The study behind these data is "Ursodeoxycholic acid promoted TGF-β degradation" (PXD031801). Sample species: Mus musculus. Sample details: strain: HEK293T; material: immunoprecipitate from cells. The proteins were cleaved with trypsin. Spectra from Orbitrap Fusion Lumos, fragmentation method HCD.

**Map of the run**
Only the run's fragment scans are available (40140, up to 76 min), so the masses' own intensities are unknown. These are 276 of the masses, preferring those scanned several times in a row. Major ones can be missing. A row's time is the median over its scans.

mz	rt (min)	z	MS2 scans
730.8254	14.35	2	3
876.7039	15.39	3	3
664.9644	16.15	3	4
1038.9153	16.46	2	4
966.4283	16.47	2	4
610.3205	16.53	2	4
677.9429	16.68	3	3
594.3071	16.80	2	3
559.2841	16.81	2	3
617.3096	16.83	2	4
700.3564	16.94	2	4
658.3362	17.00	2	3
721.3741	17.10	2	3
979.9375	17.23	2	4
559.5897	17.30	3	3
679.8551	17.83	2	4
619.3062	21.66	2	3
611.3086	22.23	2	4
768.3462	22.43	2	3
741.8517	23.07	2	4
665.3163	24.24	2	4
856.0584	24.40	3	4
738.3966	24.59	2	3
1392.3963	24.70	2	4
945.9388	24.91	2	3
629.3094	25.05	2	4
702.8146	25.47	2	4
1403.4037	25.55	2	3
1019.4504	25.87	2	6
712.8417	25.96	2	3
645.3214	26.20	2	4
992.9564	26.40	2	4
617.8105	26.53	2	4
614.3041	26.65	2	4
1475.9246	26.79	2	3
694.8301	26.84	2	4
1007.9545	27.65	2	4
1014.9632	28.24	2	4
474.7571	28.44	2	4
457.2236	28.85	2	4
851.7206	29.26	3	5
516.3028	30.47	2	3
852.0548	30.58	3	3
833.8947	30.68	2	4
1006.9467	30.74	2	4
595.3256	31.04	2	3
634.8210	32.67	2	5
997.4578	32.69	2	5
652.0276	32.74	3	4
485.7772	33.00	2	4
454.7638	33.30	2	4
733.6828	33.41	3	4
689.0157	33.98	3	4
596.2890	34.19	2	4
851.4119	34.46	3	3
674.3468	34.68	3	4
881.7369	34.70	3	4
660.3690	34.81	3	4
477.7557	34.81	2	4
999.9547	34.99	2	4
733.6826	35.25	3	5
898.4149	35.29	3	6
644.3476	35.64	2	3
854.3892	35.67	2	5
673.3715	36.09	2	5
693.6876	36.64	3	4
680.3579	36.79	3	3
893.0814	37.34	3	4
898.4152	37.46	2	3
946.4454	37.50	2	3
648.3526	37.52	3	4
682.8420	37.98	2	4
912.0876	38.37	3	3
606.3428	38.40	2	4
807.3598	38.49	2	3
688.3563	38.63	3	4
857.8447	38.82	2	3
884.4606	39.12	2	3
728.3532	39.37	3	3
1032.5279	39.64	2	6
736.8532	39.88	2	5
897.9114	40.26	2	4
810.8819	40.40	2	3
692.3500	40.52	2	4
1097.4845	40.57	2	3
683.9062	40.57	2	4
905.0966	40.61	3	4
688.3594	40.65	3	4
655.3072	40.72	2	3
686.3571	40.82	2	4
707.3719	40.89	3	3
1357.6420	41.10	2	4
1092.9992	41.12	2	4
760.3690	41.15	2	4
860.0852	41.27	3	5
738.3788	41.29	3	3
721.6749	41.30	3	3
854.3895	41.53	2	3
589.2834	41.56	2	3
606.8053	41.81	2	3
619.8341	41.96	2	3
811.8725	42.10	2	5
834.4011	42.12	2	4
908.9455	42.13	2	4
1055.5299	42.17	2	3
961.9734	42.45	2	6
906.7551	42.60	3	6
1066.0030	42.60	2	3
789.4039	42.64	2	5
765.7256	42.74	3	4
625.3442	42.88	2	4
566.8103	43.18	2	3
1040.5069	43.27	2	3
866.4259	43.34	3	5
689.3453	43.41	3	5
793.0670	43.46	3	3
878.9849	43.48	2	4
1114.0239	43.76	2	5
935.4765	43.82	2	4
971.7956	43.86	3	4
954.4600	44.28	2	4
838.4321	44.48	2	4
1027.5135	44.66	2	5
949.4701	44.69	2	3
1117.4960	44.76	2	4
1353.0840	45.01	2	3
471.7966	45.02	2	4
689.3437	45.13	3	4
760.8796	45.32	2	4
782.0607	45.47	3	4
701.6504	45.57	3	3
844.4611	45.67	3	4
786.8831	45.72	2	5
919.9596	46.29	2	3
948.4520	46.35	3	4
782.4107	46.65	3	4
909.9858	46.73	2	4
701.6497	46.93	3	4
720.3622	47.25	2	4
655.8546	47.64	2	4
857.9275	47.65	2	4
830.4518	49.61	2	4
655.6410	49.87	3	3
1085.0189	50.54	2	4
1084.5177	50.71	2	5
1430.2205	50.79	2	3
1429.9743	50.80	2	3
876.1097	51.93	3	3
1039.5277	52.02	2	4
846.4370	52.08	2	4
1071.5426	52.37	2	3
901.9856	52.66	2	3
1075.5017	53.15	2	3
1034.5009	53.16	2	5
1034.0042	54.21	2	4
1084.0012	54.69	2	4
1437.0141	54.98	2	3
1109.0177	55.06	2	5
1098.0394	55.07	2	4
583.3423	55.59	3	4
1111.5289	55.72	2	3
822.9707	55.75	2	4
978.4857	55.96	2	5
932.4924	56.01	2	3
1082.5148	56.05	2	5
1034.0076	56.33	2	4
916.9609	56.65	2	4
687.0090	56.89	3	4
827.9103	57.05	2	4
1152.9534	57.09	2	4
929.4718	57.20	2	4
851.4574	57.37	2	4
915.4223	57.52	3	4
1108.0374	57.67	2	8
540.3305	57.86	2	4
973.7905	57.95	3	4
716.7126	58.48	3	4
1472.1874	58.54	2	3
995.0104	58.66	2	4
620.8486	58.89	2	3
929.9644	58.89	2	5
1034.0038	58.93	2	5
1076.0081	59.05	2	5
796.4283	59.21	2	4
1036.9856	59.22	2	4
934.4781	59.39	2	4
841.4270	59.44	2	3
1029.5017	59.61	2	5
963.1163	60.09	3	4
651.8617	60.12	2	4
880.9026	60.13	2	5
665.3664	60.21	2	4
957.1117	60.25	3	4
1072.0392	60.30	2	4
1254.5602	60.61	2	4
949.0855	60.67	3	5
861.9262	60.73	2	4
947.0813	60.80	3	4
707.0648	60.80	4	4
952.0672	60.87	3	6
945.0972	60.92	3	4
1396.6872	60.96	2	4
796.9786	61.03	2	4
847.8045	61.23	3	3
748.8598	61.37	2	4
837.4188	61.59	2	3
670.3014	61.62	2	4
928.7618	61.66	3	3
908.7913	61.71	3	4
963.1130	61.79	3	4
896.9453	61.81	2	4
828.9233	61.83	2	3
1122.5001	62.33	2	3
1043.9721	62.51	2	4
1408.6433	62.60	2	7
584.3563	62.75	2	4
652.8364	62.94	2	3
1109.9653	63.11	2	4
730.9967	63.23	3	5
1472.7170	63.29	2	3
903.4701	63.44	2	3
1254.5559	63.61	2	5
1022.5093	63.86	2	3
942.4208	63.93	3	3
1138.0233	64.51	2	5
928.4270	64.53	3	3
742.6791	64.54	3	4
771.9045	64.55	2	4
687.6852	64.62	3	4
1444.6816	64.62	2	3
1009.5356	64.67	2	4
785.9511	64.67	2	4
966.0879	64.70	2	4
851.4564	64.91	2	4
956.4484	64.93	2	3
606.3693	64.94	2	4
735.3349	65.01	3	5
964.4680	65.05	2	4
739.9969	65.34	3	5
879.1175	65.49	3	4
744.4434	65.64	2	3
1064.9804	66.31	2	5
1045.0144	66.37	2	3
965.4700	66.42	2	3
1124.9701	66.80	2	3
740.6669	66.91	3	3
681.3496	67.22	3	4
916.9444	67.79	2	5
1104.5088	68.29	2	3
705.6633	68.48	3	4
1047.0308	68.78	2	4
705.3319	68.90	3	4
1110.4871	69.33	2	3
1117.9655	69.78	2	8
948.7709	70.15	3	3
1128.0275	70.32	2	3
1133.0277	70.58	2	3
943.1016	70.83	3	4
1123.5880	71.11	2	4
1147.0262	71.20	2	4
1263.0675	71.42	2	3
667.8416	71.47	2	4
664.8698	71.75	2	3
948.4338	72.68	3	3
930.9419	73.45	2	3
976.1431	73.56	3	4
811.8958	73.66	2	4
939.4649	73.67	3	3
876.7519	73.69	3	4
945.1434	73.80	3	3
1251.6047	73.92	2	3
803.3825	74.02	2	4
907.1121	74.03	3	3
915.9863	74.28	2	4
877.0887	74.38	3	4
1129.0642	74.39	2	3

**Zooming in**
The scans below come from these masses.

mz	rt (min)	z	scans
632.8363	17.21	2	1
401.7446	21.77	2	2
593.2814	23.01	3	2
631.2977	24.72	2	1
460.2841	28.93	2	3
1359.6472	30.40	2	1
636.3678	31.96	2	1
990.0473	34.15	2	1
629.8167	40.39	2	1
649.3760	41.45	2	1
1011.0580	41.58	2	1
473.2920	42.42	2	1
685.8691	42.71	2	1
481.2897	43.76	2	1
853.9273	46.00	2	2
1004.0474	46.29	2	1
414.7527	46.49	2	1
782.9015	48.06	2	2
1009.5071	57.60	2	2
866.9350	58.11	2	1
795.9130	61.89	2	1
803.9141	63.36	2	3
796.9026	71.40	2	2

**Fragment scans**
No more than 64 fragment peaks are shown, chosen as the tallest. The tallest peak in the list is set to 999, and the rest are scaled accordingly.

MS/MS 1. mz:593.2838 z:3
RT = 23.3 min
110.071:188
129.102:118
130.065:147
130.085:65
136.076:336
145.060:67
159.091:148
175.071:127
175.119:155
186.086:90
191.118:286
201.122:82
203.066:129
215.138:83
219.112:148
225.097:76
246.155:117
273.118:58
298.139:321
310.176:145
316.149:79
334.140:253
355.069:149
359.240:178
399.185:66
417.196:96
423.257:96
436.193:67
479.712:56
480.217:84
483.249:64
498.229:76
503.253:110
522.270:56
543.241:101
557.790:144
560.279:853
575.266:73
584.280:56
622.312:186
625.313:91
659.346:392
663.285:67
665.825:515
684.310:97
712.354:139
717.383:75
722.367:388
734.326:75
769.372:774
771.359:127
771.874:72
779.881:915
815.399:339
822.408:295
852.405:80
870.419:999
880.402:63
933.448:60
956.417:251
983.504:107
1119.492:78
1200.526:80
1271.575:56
Fragment matches: 175.119 = y1, 246.155 = y2, 503.253 = y5, 560.279 = y6, 659.346 = y7, 822.408 = y8, 225.097 = b2, 498.229 = b5, 684.310 = b6, 956.417 = b9, 1119.492 = b10, 543.241 = y6-NH3, 933.448 = y9-NH3, 480.217 = b5-H2O, 1200.526 = b11-H2O, 186.086 = GGA internal, 273.118 = SGQ internal, 110.071 = immonium H, 136.076 = immonium Y, 159.091 = immonium W
Proposed peptide: HSATTWSGQYVGGAEAR (good)

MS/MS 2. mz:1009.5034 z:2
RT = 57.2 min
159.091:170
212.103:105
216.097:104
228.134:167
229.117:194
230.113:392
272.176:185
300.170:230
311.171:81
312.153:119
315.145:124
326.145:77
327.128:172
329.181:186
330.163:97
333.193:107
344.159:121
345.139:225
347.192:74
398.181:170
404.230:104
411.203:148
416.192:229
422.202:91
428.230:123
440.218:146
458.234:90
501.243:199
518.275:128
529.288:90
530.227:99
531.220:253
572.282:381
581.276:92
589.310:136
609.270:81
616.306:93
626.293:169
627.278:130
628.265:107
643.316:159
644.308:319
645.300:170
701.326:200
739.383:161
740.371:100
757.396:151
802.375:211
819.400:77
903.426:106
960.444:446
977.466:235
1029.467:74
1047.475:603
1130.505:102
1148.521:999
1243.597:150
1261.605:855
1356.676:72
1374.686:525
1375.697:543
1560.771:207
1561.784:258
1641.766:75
Fragment matches: none made
Proposed peptide: unknown

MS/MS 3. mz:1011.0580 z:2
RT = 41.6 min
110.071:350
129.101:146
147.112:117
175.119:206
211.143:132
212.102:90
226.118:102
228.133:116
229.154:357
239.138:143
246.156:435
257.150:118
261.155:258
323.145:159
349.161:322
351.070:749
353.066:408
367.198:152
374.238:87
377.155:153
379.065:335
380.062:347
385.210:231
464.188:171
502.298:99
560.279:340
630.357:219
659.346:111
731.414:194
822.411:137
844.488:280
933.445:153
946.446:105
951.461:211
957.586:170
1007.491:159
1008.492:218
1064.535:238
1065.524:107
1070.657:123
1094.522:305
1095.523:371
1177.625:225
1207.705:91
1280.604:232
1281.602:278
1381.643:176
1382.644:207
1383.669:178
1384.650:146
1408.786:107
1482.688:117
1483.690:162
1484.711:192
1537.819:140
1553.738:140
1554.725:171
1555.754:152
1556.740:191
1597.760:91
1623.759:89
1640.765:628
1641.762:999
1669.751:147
Fragment matches: 147.112 = y1, 261.155 = y2, 374.238 = y3, 502.298 = y5, 630.357 = y7, 731.414 = y8, 844.488 = y9, 957.586 = y10, 1070.657 = y11, 1207.705 = y12, 1408.786 = y14, 1537.819 = y15, 257.150 = b2, 385.210 = b3, 951.461 = b8, 1064.535 = b9, 1177.625 = b10, 129.101 = y1-H2O, 239.138 = b2-H2O, 367.198 = b3-H2O, 933.445 = b8-H2O, 229.154 = a2, 110.071 = immonium H
Proposed peptide: (ac)-TIQVENSHLILTGAGALNK (good)

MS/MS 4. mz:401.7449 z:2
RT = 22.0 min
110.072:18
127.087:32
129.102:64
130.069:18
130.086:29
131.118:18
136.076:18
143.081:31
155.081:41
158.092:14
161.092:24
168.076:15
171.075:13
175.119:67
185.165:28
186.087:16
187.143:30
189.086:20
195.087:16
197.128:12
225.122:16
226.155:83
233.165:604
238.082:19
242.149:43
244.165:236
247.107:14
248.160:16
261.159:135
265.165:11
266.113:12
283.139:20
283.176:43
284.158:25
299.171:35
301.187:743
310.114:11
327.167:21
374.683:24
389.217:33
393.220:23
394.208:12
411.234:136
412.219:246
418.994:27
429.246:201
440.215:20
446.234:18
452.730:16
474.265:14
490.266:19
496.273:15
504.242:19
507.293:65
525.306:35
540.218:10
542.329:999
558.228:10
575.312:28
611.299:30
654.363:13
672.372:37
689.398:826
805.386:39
Fragment matches: 244.165 = y2, 301.187 = y3, 429.246 = y4, 542.329 = y5, 689.398 = y6, 261.159 = b2, 129.102 = y1-H2O, 130.086 = y1-NH3, 226.155 = y2-H2O, 283.176 = y3-H2O, 284.158 = y3-NH3, 411.234 = y4-H2O, 412.219 = y4-NH3, 525.306 = y5-NH3, 672.372 = y6-NH3, 233.165 = a2, 127.087 = GP-CO internal, 155.081 = GP internal, 158.092 = QG-CO internal, 186.087 = QG internal, 242.149 = LQ internal, 283.139 = QGP internal, 299.171 = LQG internal, 389.217 = FLQ internal
Proposed peptide: LFLQGPK (firm)

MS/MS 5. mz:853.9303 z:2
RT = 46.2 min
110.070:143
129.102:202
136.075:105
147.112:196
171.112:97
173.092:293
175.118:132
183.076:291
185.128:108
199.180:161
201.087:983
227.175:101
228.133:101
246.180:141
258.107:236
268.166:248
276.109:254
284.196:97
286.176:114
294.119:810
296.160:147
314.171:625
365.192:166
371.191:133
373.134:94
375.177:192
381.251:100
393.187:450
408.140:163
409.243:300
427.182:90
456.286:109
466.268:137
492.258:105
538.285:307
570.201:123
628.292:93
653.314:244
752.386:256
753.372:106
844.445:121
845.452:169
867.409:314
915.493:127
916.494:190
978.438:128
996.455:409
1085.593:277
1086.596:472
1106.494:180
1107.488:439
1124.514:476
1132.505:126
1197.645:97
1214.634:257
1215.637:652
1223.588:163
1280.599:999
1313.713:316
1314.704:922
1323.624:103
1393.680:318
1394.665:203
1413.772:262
Fragment matches: 147.112 = y1, 246.180 = y2, 409.243 = y3, 538.285 = y4, 653.314 = y5, 752.386 = y6, 867.409 = y7, 996.455 = y8, 1124.514 = y9, 1223.588 = y10, 1280.599 = y11, 1393.680 = y12, 201.087 = b2, 314.171 = b3, 129.102 = y1-H2O, 978.438 = y8-H2O, 1106.494 = y9-H2O, 1107.488 = y9-NH3, 183.076 = b2-H2O, 296.160 = b3-H2O, 466.268 = b5-H2O, 173.092 = a2, 286.176 = a3, 171.112 = LG internal, 185.128 = AL internal, 199.180 = LL-CO internal, 227.175 = LL internal, 228.133 = VQ internal, 258.107 = QE internal, 284.196 = LLG internal, 373.134 = QED internal, 408.140 = DEY internal, 136.075 = immonium Y
Proposed peptide: EALLGVQEDVDEYVK (firm)

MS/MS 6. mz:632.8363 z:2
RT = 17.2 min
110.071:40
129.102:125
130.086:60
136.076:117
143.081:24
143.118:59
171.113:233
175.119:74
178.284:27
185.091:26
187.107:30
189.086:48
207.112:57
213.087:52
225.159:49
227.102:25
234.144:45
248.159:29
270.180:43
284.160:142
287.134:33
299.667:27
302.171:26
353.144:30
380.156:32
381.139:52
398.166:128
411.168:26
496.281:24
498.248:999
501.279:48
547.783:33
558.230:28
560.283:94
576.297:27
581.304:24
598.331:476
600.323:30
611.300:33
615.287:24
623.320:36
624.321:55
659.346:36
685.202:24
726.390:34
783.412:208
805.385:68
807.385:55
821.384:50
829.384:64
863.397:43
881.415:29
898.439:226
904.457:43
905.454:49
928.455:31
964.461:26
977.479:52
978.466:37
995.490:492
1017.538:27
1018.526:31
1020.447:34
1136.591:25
Fragment matches: 175.119 = y1, 501.279 = y5, 598.331 = y6, 299.667 = y6(2+), 726.390 = y7, 783.412 = y8, 898.439 = y9, 995.490 = y10, 498.248 = y10(2+), 547.783 = y11(2+), 171.113 = b2, 270.180 = b3, 581.304 = y6-NH3, 881.415 = y9-NH3, 977.479 = y10-H2O, 978.466 = y10-NH3, 143.118 = a2, 624.321 = parent-NH3(2+), 143.081 = AA internal, 185.091 = PS internal, 213.087 = PN(deam) internal, 398.166 = PN(deam)GQ internal
Proposed peptide: VAVPN(deam)GQPPSAAR (firm)

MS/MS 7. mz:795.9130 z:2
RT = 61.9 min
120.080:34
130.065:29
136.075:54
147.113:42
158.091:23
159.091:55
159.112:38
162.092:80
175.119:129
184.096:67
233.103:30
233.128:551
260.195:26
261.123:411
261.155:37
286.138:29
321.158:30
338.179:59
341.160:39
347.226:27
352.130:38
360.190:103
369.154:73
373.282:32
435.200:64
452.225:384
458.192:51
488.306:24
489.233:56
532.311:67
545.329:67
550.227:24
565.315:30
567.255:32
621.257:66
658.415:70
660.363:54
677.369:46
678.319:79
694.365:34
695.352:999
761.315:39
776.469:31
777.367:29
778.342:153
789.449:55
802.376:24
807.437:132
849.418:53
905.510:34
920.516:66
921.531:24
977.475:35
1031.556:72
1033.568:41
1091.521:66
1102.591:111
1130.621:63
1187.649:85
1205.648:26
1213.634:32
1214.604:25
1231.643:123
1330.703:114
Fragment matches: 147.113 = y1, 260.195 = y2, 373.282 = y3, 488.306 = y4, 545.329 = y5, 658.415 = y6, 789.449 = y7, 1031.556 = y9, 1102.591 = y10, 1231.643 = y11, 1330.703 = y12, 261.123 = b2, 360.190 = b3, 489.233 = b4, 802.376 = b7, 1213.634 = y11-H2O, 1214.604 = y11-NH3, 233.128 = a2, 286.138 = LGD internal, 136.075 = immonium Y
Proposed peptide: (+26)-AYVEANQMLGDLIK (good)

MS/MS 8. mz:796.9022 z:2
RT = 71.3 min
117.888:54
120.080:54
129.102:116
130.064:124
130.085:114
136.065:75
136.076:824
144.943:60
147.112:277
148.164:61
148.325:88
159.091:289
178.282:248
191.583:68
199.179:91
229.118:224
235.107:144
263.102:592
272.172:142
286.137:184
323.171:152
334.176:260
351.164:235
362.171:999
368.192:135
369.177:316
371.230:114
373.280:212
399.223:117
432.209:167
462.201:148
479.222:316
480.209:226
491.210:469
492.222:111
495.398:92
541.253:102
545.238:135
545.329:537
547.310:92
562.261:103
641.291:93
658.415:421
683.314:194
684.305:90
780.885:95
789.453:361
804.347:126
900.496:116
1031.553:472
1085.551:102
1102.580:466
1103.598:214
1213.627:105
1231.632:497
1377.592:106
Relative to scan 7, this peptide measures about 1.98 Da heavier. The peaks in common include scan 7's y1, y3, y5, y6, y7, y9, y10 and y11. Moved by the same mass: scan 7's b2 to 263.102, b3 to 362.171, b4 to 491.210, b7 to 804.347.
Fragment matches: 147.112 = y1, 373.280 = y3, 545.329 = y5, 658.415 = y6, 789.453 = y7, 1031.553 = y9, 1102.580 = y10, 1231.632 = y11, 263.102 = b2, 362.171 = b3, 491.210 = b4, 804.347 = b7, 129.102 = y1-H2O, 130.085 = y1-NH3, 900.496 = y8-NH3, 1085.551 = y10-NH3, 1213.627 = y11-H2O, 235.107 = a2, 334.176 = a3, 229.118 = VE internal, 286.137 = LGD internal, 399.223 = LGDL internal, 136.076 = immonium Y
Proposed peptide: (fo)-AYVEANQMLGDLIK (good)

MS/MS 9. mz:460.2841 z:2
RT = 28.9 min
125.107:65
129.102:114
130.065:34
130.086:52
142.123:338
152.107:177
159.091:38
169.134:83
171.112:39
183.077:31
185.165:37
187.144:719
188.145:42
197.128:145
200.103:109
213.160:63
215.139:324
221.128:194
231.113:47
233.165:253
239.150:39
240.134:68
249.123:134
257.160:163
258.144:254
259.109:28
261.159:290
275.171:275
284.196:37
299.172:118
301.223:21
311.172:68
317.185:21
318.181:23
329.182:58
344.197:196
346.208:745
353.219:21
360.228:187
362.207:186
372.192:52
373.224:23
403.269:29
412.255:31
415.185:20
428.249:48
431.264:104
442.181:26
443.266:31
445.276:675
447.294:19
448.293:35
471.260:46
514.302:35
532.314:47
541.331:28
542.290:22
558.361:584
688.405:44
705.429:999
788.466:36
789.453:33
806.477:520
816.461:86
Fragment matches: 275.171 = y2, 346.208 = y3, 445.276 = y4, 558.361 = y5, 705.429 = y6, 353.219 = y6(2+), 806.477 = y7, 215.139 = b2, 362.207 = b3, 129.102 = y1-H2O, 130.086 = y1-NH3, 257.160 = y2-H2O, 258.144 = y2-NH3, 329.182 = y3-NH3, 428.249 = y4-NH3, 541.331 = y5-NH3, 688.405 = y6-NH3, 788.466 = y7-H2O, 789.453 = y7-NH3, 197.128 = b2-H2O, 344.197 = b3-H2O, 187.144 = a2, 171.112 = VA internal, 185.165 = LV-CO internal, 200.103 = AQ internal, 213.160 = LV internal, 221.128 = TF-CO internal, 231.113 = TF-H2O internal, 233.165 = FL-CO internal, 249.123 = TF internal, 261.159 = FL internal, 284.196 = LVA internal, 299.172 = VAQ internal, 360.228 = FLV internal, 412.255 = LVAQ internal, 431.264 = FLVA internal, 188.145 = a2 iso1
Proposed peptide: LTFLVAQK (firm)

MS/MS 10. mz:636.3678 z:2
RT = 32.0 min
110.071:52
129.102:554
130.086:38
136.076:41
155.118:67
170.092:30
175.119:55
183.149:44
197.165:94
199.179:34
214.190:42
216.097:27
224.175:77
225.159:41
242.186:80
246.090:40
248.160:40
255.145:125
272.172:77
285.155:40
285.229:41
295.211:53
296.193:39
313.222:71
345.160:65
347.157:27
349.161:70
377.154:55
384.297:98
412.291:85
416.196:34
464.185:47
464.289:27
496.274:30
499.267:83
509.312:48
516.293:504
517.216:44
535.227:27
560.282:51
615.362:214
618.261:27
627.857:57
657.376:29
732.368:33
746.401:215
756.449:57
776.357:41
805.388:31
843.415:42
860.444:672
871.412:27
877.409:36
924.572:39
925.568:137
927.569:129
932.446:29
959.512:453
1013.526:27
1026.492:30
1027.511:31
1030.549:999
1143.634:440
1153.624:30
Fragment matches: 175.119 = y1, 272.172 = y2, 516.293 = y4, 615.362 = y5, 746.401 = y6, 860.444 = y7, 959.512 = y8, 1030.549 = y9, 1143.634 = y10, 242.186 = b2, 313.222 = b3, 412.291 = b4, 657.376 = b6, 756.449 = b7, 255.145 = y2-NH3, 499.267 = y4-NH3, 843.415 = y7-NH3, 1013.526 = y9-NH3, 224.175 = b2-H2O, 225.159 = b2-NH3, 295.211 = b3-H2O, 509.312 = b5-NH3, 214.190 = a2, 285.229 = a3, 384.297 = a4, 627.857 = parent-NH3(2+), 246.090 = NM internal, 285.155 = AVN internal, 345.160 = VNM internal, 416.196 = AVNM internal
Proposed peptide: KLAVNMVPFPR (firm)

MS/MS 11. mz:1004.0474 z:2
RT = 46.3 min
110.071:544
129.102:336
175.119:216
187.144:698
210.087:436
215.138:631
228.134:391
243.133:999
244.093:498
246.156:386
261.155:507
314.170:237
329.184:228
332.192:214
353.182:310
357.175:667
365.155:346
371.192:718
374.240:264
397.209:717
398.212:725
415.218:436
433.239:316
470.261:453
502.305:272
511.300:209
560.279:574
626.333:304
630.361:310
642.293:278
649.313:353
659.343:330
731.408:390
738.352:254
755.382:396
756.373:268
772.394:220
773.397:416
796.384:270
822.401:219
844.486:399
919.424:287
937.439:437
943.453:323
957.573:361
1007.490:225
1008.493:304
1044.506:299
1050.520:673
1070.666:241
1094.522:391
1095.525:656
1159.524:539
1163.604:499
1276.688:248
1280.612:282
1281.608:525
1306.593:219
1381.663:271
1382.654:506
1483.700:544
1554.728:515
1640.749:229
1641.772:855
Compared with scan 3, the neutral mass is about 14.02 Da lighter. The peaks in common include scan 3's y2, y3, y5, y7, y8, y9, y10 and y11. Shifted by that mass: that scan's b2 to 243.133, b3 to 371.192, b8 to 937.439, b9 to 1050.520, b10 to 1163.604.
Fragment matches: 261.155 = y2, 374.240 = y3, 502.305 = y5, 630.361 = y7, 731.408 = y8, 844.486 = y9, 957.573 = y10, 1070.666 = y11, 243.133 = b2, 371.192 = b3, 470.261 = b4, 937.439 = b8, 1050.520 = b9, 1163.604 = b10, 1276.688 = b11, 129.102 = y1-H2O, 353.182 = b3-H2O, 919.424 = b8-H2O, 773.397 = b15-NH3(2+), 215.138 = a2, 357.175 = QVE internal, 110.071 = immonium H
Proposed peptide: (fo)-TIQVENSHLILTGAGALNK (fair) / T(fo)IQVENSHLILTGAGALNK (speculative)

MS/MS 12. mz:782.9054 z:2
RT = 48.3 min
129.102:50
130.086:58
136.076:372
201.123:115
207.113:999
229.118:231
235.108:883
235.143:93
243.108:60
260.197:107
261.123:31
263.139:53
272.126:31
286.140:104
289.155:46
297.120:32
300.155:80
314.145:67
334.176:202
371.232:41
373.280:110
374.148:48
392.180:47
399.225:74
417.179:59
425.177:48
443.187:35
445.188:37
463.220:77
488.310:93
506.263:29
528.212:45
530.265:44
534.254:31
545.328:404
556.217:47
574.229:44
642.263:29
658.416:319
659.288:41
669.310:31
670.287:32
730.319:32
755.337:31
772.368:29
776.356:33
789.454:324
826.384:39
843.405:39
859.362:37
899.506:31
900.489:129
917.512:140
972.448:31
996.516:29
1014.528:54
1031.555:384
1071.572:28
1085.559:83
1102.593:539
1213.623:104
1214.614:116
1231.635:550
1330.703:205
Relative to scan 7, the neutral mass is about 26.02 Da lighter. The peaks in common include scan 7's y4, y5, y6, y7, y9, y10, y11 and y12. Shifted by that mass: that scan's b2 to 235.108, b3 to 334.176, b4 to 463.220, b7 to 776.356.
Fragment matches: 260.197 = y2, 373.280 = y3, 488.310 = y4, 545.328 = y5, 658.416 = y6, 789.454 = y7, 917.512 = y8, 1031.555 = y9, 1102.593 = y10, 1231.635 = y11, 1330.703 = y12, 235.108 = b2, 334.176 = b3, 463.220 = b4, 534.254 = b5, 776.356 = b7, 129.102 = y1-H2O, 130.086 = y1-NH3, 899.506 = y8-H2O, 900.489 = y8-NH3, 1014.528 = y9-NH3, 1085.559 = y10-NH3, 1213.623 = y11-H2O, 1214.614 = y11-NH3, 207.113 = a2, 506.263 = a5, 201.123 = VE-CO internal, 229.118 = VE internal, 235.143 = YV-CO internal, 243.108 = NQ internal, 263.139 = YV internal, 286.140 = LGD internal, 300.155 = VEA internal, 314.145 = ANQ internal, 374.148 = NQM internal, 392.180 = YVE internal, 399.225 = LGDL internal, 417.179 = MLGD internal, 443.187 = EANQ internal, 445.188 = ANQM internal, 136.076 = immonium Y
Proposed peptide: AYVEANQMLGDLIK (firm)

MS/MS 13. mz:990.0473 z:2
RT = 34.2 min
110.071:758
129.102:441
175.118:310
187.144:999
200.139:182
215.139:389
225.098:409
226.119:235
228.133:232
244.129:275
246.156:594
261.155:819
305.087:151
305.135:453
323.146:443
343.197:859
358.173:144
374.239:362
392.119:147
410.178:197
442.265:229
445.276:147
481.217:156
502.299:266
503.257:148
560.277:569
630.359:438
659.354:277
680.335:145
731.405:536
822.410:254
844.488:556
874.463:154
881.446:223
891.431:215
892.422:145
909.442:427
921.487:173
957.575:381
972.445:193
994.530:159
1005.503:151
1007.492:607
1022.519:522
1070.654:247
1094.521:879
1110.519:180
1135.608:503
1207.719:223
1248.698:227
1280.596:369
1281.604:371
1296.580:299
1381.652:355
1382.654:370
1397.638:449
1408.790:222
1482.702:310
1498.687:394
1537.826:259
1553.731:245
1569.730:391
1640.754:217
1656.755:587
Against scan 3, this peptide measures about 42.02 Da lighter. The peaks in common include scan 3's y7, y8, y9, y10, y11, y12, y14 and y15. Shifted by that mass: scan 3's b3 to 343.197, b8 to 909.442, b9 to 1022.519, b10 to 1135.608.
Fragment matches: 261.155 = y2, 374.239 = y3, 445.276 = y4, 502.299 = y5, 630.359 = y7, 731.405 = y8, 844.488 = y9, 957.575 = y10, 1070.654 = y11, 1207.719 = y12, 1408.790 = y14, 1537.826 = y15, 215.139 = b2, 343.197 = b3, 442.265 = b4, 909.442 = b8, 1022.519 = b9, 1135.608 = b10, 1248.698 = b11, 129.102 = y1-H2O, 244.129 = y2-NH3, 874.463 = y17-NH3(2+), 891.431 = b8-H2O, 892.422 = b8-NH3, 1005.503 = b9-NH3, 503.257 = b9-NH3(2+), 187.144 = a2, 881.446 = a8, 994.530 = a9, 200.139 = QV-CO internal, 225.098 = SH internal, 228.133 = QV internal, 110.071 = immonium H
Proposed peptide: TIQVENSHLILTGAGALNK (firm)

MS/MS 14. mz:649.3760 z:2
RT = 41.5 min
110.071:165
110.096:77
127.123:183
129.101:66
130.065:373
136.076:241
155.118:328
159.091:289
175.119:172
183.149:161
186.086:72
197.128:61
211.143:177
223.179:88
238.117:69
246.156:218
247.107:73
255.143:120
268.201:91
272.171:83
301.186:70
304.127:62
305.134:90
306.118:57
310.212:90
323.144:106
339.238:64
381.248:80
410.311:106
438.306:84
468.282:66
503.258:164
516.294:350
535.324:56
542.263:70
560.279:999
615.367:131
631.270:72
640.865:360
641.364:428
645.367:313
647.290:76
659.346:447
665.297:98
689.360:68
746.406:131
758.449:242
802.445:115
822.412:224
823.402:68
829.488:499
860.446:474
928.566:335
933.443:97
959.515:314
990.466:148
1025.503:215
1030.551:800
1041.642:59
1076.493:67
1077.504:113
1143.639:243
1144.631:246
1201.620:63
Relative to scan 10, this peptide measures about 26.02 Da heavier. Shared peaks include that scan's y2, y4, y5, y6, y7, y8, y9 and y10. Shifted by that mass: that scan's b2 to 268.201, b3 to 339.238, b4 to 438.306.
Fragment matches: 175.119 = y1, 272.171 = y2, 516.294 = y4, 615.367 = y5, 746.406 = y6, 860.446 = y7, 959.515 = y8, 1030.551 = y9, 1143.639 = y10, 155.118 = b1, 268.201 = b2, 339.238 = b3, 438.306 = b4, 255.143 = y2-NH3, 535.324 = b5-NH3, 127.123 = a1, 410.311 = a4, 640.865 = parent-NH3(2+), 641.364 = parent-NH3(2+) iso1
Proposed peptide: (+26)-KLAVNMVPFPR (good)

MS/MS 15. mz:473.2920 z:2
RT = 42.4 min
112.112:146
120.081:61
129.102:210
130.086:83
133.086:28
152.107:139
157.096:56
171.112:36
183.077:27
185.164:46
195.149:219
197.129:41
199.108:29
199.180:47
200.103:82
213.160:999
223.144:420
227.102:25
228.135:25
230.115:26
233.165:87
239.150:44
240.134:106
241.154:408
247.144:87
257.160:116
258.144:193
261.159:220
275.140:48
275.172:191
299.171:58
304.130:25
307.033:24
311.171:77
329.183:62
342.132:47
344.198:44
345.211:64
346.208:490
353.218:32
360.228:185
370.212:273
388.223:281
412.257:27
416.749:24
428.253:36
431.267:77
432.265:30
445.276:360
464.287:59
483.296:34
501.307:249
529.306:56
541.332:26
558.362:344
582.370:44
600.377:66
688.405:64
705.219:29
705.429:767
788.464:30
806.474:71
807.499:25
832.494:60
Relative to scan 9, this peptide measures about 26.02 Da heavier. Shared peaks include scan 9's y2, y3, y4, y5, y6, y6(2+) and y7. Shifted by that mass: scan 9's b2 to 241.154, b3 to 388.223.
Fragment matches: 275.172 = y2, 346.208 = y3, 445.276 = y4, 223.144 = y4(2+), 558.362 = y5, 705.429 = y6, 353.218 = y6(2+), 806.474 = y7, 241.154 = b2, 388.223 = b3, 501.307 = b4, 600.377 = b5, 129.102 = y1-H2O, 130.086 = y1-NH3, 257.160 = y2-H2O, 258.144 = y2-NH3, 329.183 = y3-NH3, 428.253 = y4-NH3, 541.332 = y5-NH3, 688.405 = y6-NH3, 788.464 = y7-H2O, 370.212 = b3-H2O, 483.296 = b4-H2O, 582.370 = b5-H2O, 112.112 = a1, 213.160 = a2, 360.228 = a3, 464.287 = parent-H2O(2+), 171.112 = VA internal, 200.103 = AQ internal, 233.165 = FL-CO internal, 261.159 = FL internal, 299.171 = VAQ internal, 412.257 = LVAQ internal, 431.267 = FLVA internal, 120.081 = immonium F
Proposed peptide: (+26)-LTFLVAQK (good)

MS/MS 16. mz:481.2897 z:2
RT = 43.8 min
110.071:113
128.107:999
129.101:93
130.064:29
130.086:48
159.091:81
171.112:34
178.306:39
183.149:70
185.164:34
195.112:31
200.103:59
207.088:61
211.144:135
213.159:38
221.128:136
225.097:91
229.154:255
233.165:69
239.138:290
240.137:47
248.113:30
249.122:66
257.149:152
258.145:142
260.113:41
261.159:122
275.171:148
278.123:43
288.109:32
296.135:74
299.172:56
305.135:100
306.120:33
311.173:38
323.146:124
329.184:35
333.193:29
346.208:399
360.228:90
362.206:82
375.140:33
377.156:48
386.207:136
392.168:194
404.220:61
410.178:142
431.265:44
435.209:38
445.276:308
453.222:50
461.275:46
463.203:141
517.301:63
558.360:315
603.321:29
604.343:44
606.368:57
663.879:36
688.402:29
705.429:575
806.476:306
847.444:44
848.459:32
Relative to scan 9, this peptide measures about 42.01 Da heavier. The peaks in common include that scan's y2, y3, y4, y5, y6 and y7. Moved by the same mass: scan 9's b2 to 257.149, b3 to 404.220.
Fragment matches: 275.171 = y2, 346.208 = y3, 445.276 = y4, 558.360 = y5, 705.429 = y6, 806.476 = y7, 257.149 = b2, 404.220 = b3, 517.301 = b4, 129.101 = y1-H2O, 130.086 = y1-NH3, 258.145 = y2-NH3, 329.184 = y3-NH3, 688.402 = y6-NH3, 239.138 = b2-H2O, 386.207 = b3-H2O, 128.107 = a1, 229.154 = a2, 171.112 = VA internal, 185.164 = LV-CO internal, 200.103 = AQ internal, 213.159 = LV internal, 221.128 = TF-CO internal, 233.165 = FL-CO internal, 249.122 = TF internal, 261.159 = FL internal, 299.172 = VAQ internal, 360.228 = FLV internal, 362.206 = TFL internal, 431.265 = FLVA internal, 461.275 = TFLV internal
Proposed peptide: (ac)-LTFLVAQK (good)

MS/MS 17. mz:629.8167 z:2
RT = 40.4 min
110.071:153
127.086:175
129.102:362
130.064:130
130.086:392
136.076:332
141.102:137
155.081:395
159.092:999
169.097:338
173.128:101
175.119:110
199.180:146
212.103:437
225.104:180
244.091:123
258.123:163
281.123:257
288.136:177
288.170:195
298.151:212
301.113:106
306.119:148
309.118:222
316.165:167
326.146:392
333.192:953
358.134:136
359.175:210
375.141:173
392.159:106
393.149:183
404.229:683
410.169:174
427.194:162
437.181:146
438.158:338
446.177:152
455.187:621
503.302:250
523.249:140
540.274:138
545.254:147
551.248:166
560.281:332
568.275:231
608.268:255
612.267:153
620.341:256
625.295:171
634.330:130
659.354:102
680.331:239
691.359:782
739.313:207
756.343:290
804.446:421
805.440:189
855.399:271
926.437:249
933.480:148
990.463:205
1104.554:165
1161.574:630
Fragment matches: 333.192 = y2, 404.229 = y3, 503.302 = y4, 634.330 = y5, 691.359 = y6, 804.446 = y7, 933.480 = y8, 1104.554 = y10, 1161.574 = y11, 155.081 = b2, 212.103 = b3, 326.146 = b4, 455.187 = b5, 568.275 = b6, 625.295 = b7, 756.343 = b8, 855.399 = b9, 926.437 = b10, 129.102 = y1-H2O, 130.086 = y1-NH3, 316.165 = y2-NH3, 309.118 = b4-NH3, 437.181 = b5-H2O, 438.158 = b5-NH3, 551.248 = b6-NH3, 608.268 = b7-NH3, 739.313 = b8-NH3, 127.086 = a2, 298.151 = a4, 427.194 = a5, 540.274 = a6, 244.091 = NE internal, 258.123 = AW internal, 288.136 = GMV internal, 301.113 = GNE internal, 358.134 = GGNE internal, 359.175 = GMVA internal, 159.092 = immonium W
Proposed peptide: PGGNEIGMVAWK (firm)

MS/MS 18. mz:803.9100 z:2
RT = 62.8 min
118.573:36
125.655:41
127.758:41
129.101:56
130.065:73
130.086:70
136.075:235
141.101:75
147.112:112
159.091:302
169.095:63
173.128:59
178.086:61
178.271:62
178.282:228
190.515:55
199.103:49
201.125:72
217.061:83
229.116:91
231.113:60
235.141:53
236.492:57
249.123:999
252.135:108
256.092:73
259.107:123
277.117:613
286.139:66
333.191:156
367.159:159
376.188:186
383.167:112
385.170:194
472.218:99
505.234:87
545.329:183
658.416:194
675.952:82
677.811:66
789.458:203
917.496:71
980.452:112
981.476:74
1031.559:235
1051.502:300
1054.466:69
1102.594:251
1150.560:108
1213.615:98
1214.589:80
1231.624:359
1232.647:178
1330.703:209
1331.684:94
Relative to scan 12, the neutral mass is about 42.01 Da heavier. Shared peaks include scan 12's y5, y6, y7, y8, y9, y10, y11 and y12. Shifted by that mass: that scan's b2 to 277.117, b3 to 376.188, b4 to 505.234.
Fragment matches: 147.112 = y1, 545.329 = y5, 658.416 = y6, 789.458 = y7, 917.496 = y8, 1031.559 = y9, 1102.594 = y10, 1231.624 = y11, 1330.703 = y12, 277.117 = b2, 376.188 = b3, 505.234 = b4, 129.101 = y1-H2O, 130.086 = y1-NH3, 1213.615 = y11-H2O, 1214.589 = y11-NH3, 259.107 = b2-H2O, 249.123 = a2, 201.125 = VE-CO internal, 229.116 = VE internal, 286.139 = LGD internal, 136.075 = immonium Y
Proposed peptide: (ac)-AYVEANQMLGDLIK (fair)

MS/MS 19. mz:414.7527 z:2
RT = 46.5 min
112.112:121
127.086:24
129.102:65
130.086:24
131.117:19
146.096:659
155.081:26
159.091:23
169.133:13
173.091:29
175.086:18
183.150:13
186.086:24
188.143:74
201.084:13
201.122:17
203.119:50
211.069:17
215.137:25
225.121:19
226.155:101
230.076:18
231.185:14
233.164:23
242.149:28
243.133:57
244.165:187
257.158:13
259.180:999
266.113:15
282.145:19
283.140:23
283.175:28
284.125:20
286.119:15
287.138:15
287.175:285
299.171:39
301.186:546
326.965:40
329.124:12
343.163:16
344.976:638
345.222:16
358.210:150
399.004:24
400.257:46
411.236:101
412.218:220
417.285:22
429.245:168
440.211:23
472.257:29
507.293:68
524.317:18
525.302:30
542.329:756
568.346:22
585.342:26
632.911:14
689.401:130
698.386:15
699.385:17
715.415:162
Fragment matches: 244.165 = y2, 301.186 = y3, 429.245 = y4, 542.329 = y5, 689.401 = y6, 287.175 = b2, 400.257 = b3, 585.342 = b5, 129.102 = y1-H2O, 130.086 = y1-NH3, 226.155 = y2-H2O, 283.175 = y3-H2O, 411.236 = y4-H2O, 412.218 = y4-NH3, 525.302 = y5-NH3, 112.112 = a1, 259.180 = a2, 127.086 = GP-CO internal, 155.081 = GP internal, 186.086 = QG internal, 242.149 = LQ internal, 283.140 = QGP internal, 299.171 = LQG internal
Proposed peptide: (+26)-LFLQGPK (tentative)

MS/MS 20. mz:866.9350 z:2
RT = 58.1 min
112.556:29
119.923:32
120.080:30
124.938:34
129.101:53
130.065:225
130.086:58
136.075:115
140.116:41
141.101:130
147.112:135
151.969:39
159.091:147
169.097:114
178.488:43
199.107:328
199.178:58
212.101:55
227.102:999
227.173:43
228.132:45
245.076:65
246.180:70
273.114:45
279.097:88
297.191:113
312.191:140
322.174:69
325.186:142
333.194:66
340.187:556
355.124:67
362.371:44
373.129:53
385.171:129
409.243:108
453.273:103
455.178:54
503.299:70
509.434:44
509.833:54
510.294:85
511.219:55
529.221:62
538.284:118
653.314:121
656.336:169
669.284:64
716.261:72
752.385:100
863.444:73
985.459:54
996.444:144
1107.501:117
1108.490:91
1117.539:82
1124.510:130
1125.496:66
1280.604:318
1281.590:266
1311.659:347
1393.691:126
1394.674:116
Compared with scan 5, this peptide measures about 26.01 Da heavier. Shared peaks include that scan's y3, y4, y5, y6, y8, y9, y11 and y12. Moved by the same mass: that scan's b2 to 227.102, b3 to 340.187.
Fragment matches: 147.112 = y1, 246.180 = y2, 409.243 = y3, 538.284 = y4, 653.314 = y5, 752.385 = y6, 996.444 = y8, 1124.510 = y9, 1280.604 = y11, 1393.691 = y12, 227.102 = b2, 340.187 = b3, 453.273 = b4, 510.294 = b5, 129.101 = y1-H2O, 130.086 = y1-NH3, 1107.501 = y9-NH3, 322.174 = b3-H2O, 199.107 = a2, 312.191 = a3, 199.178 = LL-CO internal, 227.173 = LL internal, 245.076 = ED internal, 136.075 = immonium Y
Proposed peptide: (+26)-EALLGVQEDVDEYVK (good)

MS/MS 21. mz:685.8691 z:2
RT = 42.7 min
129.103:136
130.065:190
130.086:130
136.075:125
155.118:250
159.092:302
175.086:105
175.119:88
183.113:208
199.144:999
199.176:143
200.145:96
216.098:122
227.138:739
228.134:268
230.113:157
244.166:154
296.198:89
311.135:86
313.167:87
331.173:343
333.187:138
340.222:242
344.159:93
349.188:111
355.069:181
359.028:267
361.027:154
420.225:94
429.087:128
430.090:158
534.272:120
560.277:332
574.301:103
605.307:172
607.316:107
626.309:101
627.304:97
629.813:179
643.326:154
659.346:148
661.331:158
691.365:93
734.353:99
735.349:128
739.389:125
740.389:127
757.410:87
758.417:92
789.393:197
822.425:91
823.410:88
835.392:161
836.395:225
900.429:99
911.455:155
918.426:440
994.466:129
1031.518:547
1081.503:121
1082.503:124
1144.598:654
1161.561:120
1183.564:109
Fragment matches: 244.166 = y2, 574.301 = y5, 661.331 = y6, 331.173 = y6(2+), 789.393 = y7, 918.426 = y8, 1031.518 = y9, 1144.598 = y10, 227.138 = b2, 340.222 = b3, 129.103 = y1-H2O, 130.086 = y1-NH3, 643.326 = y6-H2O, 900.429 = y8-H2O, 199.144 = a2, 216.098 = QS internal, 159.092 = immonium W
Proposed peptide: (+26)-TVIIEQSWGSPK (fair)

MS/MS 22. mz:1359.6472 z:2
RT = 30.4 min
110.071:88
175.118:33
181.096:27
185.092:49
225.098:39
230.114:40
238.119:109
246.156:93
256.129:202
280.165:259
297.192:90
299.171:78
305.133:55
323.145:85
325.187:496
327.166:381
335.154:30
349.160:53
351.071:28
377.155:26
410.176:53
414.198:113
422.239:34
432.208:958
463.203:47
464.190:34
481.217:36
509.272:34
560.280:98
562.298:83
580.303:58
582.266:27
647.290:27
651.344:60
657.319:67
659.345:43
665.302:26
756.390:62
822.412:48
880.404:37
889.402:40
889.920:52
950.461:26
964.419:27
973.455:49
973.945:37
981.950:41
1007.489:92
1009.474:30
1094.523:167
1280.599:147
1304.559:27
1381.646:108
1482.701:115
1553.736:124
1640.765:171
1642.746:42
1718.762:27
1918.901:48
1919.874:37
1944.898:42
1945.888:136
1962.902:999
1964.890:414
Fragment matches: 323.145 = b3, 410.176 = b4, 481.217 = b5, 582.266 = b6, 1304.559 = b12, 1944.898 = b19, 756.390 = y6-H2O, 305.133 = b3-H2O, 463.203 = b5-H2O, 464.190 = b5-NH3, 665.302 = b7-H2O, 964.419 = b19-NH3(2+), 110.071 = immonium H
Proposed peptide: NAHSATTWSGQYVGGAEARINTQWL (fair)

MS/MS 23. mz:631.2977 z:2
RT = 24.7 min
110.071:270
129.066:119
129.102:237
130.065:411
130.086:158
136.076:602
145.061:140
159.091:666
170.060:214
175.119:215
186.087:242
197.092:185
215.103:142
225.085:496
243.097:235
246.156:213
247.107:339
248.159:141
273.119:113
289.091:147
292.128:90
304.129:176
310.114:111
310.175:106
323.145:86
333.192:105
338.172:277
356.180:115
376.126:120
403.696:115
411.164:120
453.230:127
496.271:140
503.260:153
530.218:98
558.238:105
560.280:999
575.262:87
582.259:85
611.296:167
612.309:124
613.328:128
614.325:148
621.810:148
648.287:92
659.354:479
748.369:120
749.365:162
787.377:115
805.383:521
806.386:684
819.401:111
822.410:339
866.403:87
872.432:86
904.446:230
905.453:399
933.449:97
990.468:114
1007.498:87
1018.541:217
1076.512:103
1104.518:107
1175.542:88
Fragment matches: none made
Proposed peptide: unassigned

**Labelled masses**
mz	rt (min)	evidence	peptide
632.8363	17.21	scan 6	VAVPN(deam)GQPPSAAR
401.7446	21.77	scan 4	LFLQGPK
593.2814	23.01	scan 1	HSATTWSGQYVGGAEAR
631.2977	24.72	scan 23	not assigned
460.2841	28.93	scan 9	LTFLVAQK
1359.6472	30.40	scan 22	NAHSATTWSGQYVGGAEARINTQWL (uncertain)
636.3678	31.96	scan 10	KLAVNMVPFPR
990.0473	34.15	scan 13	TIQVENSHLILTGAGALNK
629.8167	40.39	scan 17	PGGNEIGMVAWK
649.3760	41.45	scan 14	(+26)-KLAVNMVPFPR
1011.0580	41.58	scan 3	(ac)-TIQVENSHLILTGAGALNK
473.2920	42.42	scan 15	(+26)-LTFLVAQK
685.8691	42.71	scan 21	(+26)-TVIIEQSWGSPK (uncertain)
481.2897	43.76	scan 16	(ac)-LTFLVAQK
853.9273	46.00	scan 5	EALLGVQEDVDEYVK
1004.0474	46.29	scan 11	(fo)-TIQVENSHLILTGAGALNK (site uncertain)
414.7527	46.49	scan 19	(+26)-LFLQGPK (only a guess)
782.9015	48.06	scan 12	AYVEANQMLGDLIK
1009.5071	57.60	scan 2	not assigned
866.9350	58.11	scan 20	(+26)-EALLGVQEDVDEYVK
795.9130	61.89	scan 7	(+26)-AYVEANQMLGDLIK
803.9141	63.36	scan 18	(ac)-AYVEANQMLGDLIK (uncertain)
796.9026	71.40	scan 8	(fo)-AYVEANQMLGDLIK